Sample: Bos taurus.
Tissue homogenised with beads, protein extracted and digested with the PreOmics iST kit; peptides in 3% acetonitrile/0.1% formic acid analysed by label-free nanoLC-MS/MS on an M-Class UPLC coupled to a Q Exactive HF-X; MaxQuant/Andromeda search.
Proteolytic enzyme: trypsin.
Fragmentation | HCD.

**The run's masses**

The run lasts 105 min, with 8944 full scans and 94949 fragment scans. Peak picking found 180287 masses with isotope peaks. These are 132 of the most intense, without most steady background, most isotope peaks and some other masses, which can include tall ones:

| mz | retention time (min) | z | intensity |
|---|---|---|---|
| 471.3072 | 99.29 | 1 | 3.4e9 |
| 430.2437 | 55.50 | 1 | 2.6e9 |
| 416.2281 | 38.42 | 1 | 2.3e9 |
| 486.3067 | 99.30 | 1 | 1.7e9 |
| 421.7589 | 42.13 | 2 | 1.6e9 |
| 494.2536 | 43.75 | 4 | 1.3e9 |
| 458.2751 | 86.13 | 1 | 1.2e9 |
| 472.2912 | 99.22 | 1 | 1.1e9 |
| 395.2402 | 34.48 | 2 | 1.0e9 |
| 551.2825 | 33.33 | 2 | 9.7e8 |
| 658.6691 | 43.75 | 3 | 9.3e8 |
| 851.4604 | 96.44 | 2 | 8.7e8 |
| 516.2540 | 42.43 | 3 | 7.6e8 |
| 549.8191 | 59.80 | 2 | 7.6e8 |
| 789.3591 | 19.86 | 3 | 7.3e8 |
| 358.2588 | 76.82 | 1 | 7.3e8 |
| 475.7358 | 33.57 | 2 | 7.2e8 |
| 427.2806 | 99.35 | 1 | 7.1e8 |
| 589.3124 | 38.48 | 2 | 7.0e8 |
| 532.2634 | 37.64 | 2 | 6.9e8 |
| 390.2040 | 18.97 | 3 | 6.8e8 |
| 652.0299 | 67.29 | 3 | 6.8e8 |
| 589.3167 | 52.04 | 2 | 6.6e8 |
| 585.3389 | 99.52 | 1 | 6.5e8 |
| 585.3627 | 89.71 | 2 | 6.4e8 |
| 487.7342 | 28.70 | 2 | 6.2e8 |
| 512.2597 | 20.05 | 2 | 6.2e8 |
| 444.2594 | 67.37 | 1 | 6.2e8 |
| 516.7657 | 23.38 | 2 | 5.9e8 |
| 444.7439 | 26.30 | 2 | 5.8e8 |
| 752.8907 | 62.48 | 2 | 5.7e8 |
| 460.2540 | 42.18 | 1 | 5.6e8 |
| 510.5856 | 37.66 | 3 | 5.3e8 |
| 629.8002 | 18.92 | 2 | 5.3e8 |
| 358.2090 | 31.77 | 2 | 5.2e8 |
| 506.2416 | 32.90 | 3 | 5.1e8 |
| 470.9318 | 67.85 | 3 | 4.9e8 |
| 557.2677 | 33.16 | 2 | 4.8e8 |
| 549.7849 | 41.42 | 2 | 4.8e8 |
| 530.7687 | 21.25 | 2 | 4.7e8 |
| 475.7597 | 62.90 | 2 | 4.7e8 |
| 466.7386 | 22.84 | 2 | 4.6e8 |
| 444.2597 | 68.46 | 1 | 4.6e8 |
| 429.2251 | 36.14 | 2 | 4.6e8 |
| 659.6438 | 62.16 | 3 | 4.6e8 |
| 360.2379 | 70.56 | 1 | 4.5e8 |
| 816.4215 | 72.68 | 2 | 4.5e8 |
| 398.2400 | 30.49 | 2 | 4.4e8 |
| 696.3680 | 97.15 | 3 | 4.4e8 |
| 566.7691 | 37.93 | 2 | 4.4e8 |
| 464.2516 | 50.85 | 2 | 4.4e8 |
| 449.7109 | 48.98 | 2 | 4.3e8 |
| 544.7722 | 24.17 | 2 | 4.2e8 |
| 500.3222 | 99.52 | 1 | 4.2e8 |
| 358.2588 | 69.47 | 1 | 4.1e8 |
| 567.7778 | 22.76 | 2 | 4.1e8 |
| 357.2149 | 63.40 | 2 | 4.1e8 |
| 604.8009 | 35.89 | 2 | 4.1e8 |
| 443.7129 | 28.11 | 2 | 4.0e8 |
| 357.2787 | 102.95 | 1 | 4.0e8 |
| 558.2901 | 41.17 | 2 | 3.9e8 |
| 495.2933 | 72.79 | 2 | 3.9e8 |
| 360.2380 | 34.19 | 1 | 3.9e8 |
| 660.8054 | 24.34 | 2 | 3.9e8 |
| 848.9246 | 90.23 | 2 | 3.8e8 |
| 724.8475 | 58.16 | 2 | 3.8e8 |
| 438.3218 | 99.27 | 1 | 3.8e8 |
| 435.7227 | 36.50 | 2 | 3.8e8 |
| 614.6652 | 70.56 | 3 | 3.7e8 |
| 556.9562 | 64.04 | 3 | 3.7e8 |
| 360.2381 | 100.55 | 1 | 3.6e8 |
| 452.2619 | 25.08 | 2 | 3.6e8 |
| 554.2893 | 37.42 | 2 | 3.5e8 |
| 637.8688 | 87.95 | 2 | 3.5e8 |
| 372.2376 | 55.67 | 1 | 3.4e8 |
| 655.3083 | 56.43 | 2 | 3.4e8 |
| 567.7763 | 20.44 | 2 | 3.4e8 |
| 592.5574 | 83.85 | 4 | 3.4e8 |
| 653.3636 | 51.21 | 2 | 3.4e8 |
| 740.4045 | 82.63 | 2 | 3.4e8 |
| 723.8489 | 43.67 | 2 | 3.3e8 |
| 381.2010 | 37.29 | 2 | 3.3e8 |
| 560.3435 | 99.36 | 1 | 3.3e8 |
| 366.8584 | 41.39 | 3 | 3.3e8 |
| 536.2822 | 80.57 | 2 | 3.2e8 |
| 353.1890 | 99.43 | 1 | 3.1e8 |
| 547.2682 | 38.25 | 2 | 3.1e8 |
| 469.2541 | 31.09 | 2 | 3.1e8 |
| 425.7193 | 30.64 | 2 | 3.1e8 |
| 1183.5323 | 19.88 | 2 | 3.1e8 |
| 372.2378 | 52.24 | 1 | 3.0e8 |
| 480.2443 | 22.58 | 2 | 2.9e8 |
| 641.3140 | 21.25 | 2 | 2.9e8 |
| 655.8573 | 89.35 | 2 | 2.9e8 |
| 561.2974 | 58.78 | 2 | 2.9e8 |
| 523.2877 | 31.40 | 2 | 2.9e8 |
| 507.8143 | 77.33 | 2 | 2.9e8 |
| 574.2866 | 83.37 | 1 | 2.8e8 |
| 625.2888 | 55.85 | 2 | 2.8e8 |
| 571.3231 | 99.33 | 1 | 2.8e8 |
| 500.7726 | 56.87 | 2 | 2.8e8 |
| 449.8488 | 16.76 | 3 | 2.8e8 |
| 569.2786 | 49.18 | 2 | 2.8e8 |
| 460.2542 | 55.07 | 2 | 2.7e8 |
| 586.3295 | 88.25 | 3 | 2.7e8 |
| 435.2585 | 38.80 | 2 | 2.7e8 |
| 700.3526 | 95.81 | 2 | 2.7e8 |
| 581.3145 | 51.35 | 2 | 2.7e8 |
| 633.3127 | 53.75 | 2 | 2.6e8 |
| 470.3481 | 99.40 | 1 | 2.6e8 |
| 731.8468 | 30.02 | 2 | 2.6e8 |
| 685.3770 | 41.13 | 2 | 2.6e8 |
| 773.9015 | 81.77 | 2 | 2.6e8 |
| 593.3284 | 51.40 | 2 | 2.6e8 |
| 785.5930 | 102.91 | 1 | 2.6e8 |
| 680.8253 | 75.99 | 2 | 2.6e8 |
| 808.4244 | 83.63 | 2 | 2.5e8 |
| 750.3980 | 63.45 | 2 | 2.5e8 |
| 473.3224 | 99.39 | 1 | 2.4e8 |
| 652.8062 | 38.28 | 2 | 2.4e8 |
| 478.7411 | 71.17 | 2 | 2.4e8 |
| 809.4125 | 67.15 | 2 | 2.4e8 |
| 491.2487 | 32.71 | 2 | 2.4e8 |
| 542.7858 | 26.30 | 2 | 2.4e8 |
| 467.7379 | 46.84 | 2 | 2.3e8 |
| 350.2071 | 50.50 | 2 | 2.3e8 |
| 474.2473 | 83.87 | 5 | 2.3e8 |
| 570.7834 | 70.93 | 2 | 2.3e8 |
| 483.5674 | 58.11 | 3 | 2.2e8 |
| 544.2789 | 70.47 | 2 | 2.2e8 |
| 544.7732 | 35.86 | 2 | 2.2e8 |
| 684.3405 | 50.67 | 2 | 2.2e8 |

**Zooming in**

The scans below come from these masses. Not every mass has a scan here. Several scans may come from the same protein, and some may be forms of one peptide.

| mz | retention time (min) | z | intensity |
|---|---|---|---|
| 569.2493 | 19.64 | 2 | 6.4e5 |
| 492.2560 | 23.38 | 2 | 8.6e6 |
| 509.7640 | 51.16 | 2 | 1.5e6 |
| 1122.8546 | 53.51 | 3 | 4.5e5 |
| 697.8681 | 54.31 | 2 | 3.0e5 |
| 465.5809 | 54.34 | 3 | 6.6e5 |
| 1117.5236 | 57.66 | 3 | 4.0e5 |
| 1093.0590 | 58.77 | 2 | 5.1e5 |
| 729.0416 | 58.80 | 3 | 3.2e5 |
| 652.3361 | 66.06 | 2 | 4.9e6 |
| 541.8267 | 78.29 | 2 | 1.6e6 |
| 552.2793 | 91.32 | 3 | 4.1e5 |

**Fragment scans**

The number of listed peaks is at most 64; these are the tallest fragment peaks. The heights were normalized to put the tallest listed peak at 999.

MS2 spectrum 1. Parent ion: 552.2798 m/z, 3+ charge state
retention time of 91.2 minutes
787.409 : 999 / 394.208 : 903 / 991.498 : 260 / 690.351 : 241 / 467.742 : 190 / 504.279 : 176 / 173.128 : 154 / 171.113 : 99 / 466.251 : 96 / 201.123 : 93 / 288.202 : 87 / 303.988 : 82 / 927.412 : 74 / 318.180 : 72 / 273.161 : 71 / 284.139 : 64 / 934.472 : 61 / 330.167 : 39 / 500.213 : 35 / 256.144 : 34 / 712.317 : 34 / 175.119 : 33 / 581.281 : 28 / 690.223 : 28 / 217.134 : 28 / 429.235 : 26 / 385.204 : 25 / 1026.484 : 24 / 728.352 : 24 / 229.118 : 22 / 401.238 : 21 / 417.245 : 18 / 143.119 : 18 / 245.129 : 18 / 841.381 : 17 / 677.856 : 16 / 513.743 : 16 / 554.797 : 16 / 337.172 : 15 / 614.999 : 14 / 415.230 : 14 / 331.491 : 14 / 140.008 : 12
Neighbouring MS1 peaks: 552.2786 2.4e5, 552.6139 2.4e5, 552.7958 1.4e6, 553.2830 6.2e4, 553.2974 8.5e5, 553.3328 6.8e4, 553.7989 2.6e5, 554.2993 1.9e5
Peak identities: y1 (175.119), y4 (466.251), y5 (581.281), y6 (712.317), y8 (927.412), y9 (1026.484), y9^2 (513.743), b2 (201.123), b4 (401.238), a2 (173.128)
Interpretation: SIVTDLVSQMDPHGR (very likely)

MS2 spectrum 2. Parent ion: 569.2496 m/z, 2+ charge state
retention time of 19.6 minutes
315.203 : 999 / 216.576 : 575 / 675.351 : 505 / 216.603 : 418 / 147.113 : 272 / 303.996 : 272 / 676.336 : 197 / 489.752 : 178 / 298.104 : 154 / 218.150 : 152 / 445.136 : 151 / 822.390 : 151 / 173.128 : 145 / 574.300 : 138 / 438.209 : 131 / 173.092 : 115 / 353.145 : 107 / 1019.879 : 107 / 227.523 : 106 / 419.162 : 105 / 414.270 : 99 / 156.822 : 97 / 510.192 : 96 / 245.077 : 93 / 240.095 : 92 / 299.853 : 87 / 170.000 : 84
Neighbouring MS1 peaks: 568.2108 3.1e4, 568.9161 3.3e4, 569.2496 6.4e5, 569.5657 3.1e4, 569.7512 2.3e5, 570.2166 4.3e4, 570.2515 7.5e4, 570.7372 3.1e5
Peak identities: y1 (147.113), y2 (218.150), y3 (315.203), y4 (414.270), y5 (574.300), y6 (675.351), y7 (822.390), b2 (245.077), y8-18^2 (438.209), b3-18 (298.104), b4-18 (445.136)
Interpretation: EDAM(+15.99)TC(+57.02)VPAK (near certain)

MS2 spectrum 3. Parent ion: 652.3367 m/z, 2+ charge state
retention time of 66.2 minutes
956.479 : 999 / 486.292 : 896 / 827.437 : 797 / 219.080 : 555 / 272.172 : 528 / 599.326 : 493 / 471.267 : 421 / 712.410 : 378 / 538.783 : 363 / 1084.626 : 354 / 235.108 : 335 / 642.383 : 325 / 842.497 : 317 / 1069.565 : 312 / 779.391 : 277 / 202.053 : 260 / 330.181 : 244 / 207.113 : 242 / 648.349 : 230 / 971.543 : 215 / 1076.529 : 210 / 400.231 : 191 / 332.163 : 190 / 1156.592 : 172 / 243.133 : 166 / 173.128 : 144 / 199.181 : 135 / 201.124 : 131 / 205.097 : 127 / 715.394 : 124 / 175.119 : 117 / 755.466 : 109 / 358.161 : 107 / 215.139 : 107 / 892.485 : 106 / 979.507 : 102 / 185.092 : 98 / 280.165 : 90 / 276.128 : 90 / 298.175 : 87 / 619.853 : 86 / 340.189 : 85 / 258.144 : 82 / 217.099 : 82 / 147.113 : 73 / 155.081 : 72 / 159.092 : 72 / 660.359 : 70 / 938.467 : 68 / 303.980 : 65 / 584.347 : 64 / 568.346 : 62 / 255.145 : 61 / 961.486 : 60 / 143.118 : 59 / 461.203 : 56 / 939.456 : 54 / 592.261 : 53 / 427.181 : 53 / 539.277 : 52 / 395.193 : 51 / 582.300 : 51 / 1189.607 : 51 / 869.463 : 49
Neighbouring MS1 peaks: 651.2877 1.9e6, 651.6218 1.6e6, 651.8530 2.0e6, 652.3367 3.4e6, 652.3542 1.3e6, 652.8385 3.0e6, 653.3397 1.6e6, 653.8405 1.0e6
Peak identities: y1 (175.119), y2 (272.172), y3 (400.231), y4 (471.267), y5 (599.326), y6 (712.410), y7 (827.437), y8 (956.479), y9 (1069.565), y10 (1156.592), b2 (235.108), b5 (592.261), y2-17 (255.145), y5-17 (582.300), y8-18 (938.467), y8-17 (939.456), b2-18 (217.099), b3-18 (330.181), a2 (207.113), int SI-28 (173.128), int SI (201.124), int IE-28 (215.139), int IE (243.133), int IED (358.161)
Interpretation: FSIEDLQAQPR (near certain)
Probably mixed in: AM(+15.99)LESIGVPLEK (2+, m/z 651.85): y1 (147.113), b2 (219.080), b3 (332.163), b4 (461.203), y4 (486.292), y6 (642.383), y7 (755.466), y8 (842.497), y9 (971.543), y10 (1084.626)

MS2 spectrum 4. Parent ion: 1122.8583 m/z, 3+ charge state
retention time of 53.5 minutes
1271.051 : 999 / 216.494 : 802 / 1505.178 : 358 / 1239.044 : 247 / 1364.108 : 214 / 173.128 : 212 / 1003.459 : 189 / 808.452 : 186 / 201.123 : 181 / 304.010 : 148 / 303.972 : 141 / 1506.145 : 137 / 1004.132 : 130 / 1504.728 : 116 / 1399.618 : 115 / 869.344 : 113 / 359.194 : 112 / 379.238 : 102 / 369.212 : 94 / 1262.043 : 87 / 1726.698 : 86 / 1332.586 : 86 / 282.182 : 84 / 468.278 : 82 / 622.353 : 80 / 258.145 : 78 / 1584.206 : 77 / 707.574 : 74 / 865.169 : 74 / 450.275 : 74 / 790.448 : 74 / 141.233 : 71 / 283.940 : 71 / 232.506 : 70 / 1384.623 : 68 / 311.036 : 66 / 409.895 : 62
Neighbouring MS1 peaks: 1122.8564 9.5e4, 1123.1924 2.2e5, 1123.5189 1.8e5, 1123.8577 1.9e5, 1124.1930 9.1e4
Peak identities: y7 (869.344), y15 (1726.698), y24^2 (1271.051), y26^2 (1364.108), y27^2 (1399.618), b2 (201.123), b3 (258.145), b4 (359.194), y24-64^2 (1239.044), y24-18^2 (1262.043), b7-18 (622.353), b9-18 (808.452), a2 (173.128), int PLA (282.182), int GTPL (369.212)
Interpretation: TVGTPLASVPGSTNTGTVPGSERESDSM(+15.99)ETEEK (very likely)

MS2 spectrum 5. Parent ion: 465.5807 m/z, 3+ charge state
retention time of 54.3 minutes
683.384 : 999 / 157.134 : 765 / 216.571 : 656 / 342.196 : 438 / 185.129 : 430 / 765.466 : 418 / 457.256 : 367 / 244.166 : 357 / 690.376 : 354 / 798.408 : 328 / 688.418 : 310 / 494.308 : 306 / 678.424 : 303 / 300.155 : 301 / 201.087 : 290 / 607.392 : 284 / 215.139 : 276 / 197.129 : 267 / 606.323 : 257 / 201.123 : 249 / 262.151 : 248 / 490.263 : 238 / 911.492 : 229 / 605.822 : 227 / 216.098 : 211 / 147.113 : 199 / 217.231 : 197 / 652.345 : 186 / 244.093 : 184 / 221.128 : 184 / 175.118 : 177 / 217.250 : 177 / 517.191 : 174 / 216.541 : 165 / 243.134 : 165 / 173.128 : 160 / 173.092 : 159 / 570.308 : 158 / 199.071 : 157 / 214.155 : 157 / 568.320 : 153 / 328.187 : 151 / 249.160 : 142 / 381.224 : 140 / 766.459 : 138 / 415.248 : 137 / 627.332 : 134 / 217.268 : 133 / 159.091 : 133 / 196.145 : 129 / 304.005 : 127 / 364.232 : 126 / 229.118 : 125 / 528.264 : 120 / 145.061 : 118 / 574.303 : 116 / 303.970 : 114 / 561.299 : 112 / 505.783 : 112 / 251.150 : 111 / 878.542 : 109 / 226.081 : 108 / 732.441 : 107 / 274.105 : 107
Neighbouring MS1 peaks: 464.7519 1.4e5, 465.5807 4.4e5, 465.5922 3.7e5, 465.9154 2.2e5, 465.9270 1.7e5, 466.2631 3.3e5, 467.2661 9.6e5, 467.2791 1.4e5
Peak identities: y1 (147.113), y2 (244.166), y3 (381.224), y4 (494.308), y5 (607.392), y6 (678.424), y7 (765.466), y8 (878.542), b2 (244.093), b5 (517.191), b2-18 (226.081), a2 (216.098)
Interpretation: NESGEISAIIHPK (near certain)

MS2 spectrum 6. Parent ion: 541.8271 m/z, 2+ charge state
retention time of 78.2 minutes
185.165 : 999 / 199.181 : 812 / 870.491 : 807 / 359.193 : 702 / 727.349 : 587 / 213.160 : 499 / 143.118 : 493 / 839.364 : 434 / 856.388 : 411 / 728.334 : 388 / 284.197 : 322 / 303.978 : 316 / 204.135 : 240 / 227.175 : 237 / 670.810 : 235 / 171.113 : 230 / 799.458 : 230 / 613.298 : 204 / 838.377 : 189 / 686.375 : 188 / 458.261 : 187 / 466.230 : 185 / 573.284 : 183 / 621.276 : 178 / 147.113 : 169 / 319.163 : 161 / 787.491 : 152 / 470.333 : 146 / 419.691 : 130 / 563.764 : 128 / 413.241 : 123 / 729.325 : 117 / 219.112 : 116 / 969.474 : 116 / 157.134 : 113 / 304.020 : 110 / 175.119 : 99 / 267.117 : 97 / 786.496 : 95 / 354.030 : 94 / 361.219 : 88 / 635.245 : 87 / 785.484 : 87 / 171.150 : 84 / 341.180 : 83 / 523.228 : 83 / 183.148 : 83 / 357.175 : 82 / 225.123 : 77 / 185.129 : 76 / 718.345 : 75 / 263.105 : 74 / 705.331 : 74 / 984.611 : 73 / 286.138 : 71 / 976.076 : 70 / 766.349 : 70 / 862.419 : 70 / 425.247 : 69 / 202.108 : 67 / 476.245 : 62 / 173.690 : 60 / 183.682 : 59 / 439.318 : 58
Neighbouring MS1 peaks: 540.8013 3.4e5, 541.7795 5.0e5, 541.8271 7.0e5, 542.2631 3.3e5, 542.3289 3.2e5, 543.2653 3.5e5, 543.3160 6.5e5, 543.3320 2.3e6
Peak identities: y1 (147.113), y3 (359.193), y4 (458.261), y5 (573.284), y6 (686.375), y7 (799.458), y8 (870.491), b2 (213.160), b3 (284.197), y3-18 (341.180), a2 (185.165), int ALLD (413.241)
Interpretation: VLALLDVPDK (near certain)

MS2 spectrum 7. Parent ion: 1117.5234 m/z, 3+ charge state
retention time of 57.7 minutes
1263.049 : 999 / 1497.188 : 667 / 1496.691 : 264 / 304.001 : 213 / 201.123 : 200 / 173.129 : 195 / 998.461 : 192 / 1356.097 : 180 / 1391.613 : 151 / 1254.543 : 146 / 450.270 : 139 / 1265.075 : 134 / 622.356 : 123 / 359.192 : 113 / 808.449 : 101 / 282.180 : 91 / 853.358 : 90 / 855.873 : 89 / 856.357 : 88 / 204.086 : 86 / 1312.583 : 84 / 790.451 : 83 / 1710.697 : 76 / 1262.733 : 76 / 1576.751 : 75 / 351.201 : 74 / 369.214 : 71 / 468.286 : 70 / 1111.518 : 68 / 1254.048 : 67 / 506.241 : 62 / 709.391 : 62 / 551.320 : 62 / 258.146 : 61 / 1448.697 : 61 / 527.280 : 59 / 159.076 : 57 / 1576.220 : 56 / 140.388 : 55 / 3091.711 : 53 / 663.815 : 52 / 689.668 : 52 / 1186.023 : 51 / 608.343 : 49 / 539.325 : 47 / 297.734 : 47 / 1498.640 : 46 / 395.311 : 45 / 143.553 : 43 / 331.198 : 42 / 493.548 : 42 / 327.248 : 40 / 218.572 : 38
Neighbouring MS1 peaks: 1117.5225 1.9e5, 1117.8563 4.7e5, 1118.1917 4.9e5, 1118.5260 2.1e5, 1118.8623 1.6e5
Against scan 4, this peptide measures about 16.00 Da lighter. Shared peaks include that scan's b2, b3 and b4. Shifted by that mass, divided by the ion's charge: that scan's y7 to 853.358, y15 to 1710.697, y24^2 to 1263.049, y26^2 to 1356.097, y27^2 to 1391.613.
Peak identities: y4 (506.241), y7 (853.358), y15 (1710.697), y15^2 (855.873), y22^2 (1186.023), y24^2 (1263.049), y25^2 (1312.583), y26^2 (1356.097), y27^2 (1391.613), y29^2 (1496.691), b2 (201.123), b3 (258.146), b4 (359.192), y24-18^2 (1254.048), y24-17^2 (1254.543), b6-18 (551.320), b7-18 (622.356), b8-18 (709.391), b9-18 (808.449), a2 (173.129), a4 (331.198), precursor-18^3 (1111.518), int GT (159.076), int PLA (282.180), int GTPL (369.214), y29^2 iso1 (1497.188)
Interpretation: TVGTPLASVPGSTNTGTVPGSERESDSMETEEK (very likely)

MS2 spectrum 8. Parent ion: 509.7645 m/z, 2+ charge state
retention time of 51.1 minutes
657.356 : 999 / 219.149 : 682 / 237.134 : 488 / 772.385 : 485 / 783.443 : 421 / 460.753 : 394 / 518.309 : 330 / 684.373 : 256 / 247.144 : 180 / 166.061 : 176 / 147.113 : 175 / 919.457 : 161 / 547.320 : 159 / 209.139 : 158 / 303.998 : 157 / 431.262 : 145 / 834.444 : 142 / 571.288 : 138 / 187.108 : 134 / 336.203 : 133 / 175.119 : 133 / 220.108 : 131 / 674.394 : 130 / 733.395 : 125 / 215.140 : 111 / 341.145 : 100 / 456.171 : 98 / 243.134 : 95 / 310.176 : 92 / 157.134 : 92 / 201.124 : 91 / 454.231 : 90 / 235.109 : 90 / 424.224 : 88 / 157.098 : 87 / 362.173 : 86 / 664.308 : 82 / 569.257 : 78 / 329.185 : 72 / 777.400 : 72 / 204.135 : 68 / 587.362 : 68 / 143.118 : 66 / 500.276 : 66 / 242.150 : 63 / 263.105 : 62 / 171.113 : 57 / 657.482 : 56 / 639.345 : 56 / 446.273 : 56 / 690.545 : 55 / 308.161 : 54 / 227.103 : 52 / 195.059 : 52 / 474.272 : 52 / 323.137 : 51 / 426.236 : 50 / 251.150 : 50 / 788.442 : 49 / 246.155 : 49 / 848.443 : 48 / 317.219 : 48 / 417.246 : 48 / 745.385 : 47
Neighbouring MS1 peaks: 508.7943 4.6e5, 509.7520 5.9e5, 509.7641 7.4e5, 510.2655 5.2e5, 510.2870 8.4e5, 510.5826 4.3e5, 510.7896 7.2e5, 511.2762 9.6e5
Peak identities: y1 (147.113), y2 (204.135), y3 (317.219), y4 (431.262), y6 (657.356), y6^2 (329.185), y7 (772.385), y8 (919.457), b2 (247.144), b3 (362.173), y2-17 (187.108), y6-18 (639.345), a2 (219.149), int PEN-18 (323.137), int PEN (341.145), int PENL (454.231), int DPEN (456.171)
Interpretation: VFDPENLGK (near certain)
Probably mixed in: VHVIFNYK (2+, m/z 510.29): b2 (237.134), y2 (310.176), b3 (336.203), y4 (571.288), y5 (684.373), y6 (783.443)

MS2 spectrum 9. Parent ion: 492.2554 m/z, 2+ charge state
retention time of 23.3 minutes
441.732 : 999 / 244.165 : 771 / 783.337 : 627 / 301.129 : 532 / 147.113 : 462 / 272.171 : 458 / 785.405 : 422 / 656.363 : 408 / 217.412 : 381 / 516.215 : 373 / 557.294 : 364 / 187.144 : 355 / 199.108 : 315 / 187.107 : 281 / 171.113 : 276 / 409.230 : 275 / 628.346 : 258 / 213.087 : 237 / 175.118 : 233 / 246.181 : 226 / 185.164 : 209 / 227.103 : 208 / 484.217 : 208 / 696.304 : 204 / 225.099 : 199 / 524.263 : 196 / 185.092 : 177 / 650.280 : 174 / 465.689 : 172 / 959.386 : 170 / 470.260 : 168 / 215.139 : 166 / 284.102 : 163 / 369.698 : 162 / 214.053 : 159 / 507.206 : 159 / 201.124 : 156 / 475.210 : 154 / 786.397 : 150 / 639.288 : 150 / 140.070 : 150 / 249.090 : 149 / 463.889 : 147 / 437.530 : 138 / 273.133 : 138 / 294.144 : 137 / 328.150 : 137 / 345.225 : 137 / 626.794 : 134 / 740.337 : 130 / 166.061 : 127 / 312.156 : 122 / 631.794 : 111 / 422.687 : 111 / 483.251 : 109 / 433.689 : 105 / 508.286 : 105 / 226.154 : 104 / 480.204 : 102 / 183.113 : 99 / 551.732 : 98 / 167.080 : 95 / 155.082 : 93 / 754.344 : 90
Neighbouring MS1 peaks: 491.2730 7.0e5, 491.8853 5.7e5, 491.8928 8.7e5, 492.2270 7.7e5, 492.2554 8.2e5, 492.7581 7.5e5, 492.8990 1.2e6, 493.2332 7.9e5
Peak identities: y1 (147.113), y2 (244.165), y4 (470.260), y5 (557.294), y6 (656.363), y7 (785.405), y8^2 (441.732), b2 (199.108), b3 (328.150), b7 (740.337), y2-18 (226.154), a2 (171.113), precursor-18^2 (483.251)
Interpretation: TPEVSPEPK (near certain)
Probably mixed in: ETVITM(+15.99)SGDDHPR (3+, m/z 491.89): y1 (175.118), y2 (272.171), y3 (409.230), y5 (639.288), y6 (696.304), y7 (783.337)

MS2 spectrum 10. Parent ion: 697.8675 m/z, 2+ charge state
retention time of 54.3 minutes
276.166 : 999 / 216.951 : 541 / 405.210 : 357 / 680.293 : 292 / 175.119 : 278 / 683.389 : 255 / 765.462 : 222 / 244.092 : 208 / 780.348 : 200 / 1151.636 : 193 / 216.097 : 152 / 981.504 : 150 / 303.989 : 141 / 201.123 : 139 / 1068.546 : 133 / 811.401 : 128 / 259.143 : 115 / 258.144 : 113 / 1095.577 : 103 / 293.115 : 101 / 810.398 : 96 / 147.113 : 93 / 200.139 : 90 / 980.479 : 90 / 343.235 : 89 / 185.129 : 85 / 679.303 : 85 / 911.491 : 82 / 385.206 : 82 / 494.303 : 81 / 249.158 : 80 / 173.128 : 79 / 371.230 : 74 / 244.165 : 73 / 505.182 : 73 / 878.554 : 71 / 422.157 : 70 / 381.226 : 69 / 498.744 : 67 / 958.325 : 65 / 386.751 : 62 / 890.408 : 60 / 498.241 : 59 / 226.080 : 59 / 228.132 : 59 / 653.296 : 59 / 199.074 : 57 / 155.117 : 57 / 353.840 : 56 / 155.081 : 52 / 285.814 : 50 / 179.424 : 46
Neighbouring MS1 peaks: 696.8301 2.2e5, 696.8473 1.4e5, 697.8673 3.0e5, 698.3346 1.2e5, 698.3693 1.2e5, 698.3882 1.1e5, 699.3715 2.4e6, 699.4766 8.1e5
The same neutral mass as scan 5, in a different charge state and at about the same time. The peaks in common include scan 5's b2, y1, y2, y3, y4, y7 and y8.
Peak identities: y1 (147.113), y2 (244.165), y3 (381.226), y4 (494.303), y7 (765.462), y8 (878.554), y11 (1151.636), b2 (244.092), b2-18 (226.080), a2 (216.097)
Interpretation: NESGEISAIIHPK (near certain)

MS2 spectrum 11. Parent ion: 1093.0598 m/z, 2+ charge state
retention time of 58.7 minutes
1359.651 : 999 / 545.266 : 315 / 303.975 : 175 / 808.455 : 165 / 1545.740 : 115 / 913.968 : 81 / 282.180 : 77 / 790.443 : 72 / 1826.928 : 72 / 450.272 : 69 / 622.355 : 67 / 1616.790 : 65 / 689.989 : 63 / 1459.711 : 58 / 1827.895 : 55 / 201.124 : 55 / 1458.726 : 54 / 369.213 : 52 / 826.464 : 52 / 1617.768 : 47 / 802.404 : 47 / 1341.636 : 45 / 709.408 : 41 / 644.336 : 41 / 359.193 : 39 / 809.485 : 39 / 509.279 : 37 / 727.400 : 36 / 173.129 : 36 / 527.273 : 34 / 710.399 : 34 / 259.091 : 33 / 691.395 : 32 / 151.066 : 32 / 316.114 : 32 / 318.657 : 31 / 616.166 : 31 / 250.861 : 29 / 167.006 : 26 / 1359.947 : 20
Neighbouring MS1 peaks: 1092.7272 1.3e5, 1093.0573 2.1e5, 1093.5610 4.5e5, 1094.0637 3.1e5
Compared with scan 7, this peptide measures about 1165.44 Da lighter. Recurring here: scan 7's b2 and b4. Shifted by that mass, divided by the ion's charge: that scan's y15 to 545.266 (y5 here), y29^2 to 913.968 (y19^2 here).
Peak identities: y5 (545.266), y6 (644.336), y8 (802.404), y14 (1359.651), y15 (1458.726), y16 (1545.740), y17 (1616.790), y19 (1826.928), y19^2 (913.968), b2 (201.124), b4 (359.193), b8 (727.400), b9 (826.464), y14-18 (1341.636), b7-18 (622.355), b9-18 (808.455), a2 (173.129), int PLA (282.180), int GTPL (369.213)
Interpretation: TVGTPLASVPGSTNTGTVPGSER (very likely)

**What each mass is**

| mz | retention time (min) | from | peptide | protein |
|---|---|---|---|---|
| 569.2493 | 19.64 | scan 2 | EDAM(+15.99)TC(+57.02)VPAK | DIAPH1 protein (A0ABI0P1R2) |
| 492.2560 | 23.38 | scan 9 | TPEVSPEPK | PSMD1 |
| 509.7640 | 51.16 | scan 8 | VFDPENLGK | ASPA |
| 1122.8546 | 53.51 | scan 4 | TVGTPLASVPGSTNTGTVPGSERESDSM(+15.99)ETEEK | PSMD1 |
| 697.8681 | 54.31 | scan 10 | NESGEISAIIHPK | ASPA |
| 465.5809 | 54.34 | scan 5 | NESGEISAIIHPK | ASPA |
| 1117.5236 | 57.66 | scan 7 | TVGTPLASVPGSTNTGTVPGSERESDSMETEEK | PSMD1 |
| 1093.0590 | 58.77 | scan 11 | TVGTPLASVPGSTNTGTVPGSER | PSMD1 |
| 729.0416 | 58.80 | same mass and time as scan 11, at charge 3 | TVGTPLASVPGSTNTGTVPGSER | PSMD1 |
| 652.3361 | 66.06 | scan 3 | FSIEDLQAQPR | THYN1 |
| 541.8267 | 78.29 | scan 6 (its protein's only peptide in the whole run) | VLALLDVPDK | BPNT2 (rests on one peptide) |
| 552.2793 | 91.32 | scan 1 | SIVTDLVSQMDPHGR | OPA1 |

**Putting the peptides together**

- Scans 4, 7, 9 and 11: 3 peptides of 26S proteasome non-ATPase regulatory subunit 1 (PSMD1, A0AAA9TQK0). These scans cover residues 277-309 and 318-326 of its 960 residues.
- Scans 5, 8 and 10: 2 peptides of Aspartoacylase (ASPA, P46446). These scans cover residues 72-80 and 234-246 of its 313 residues.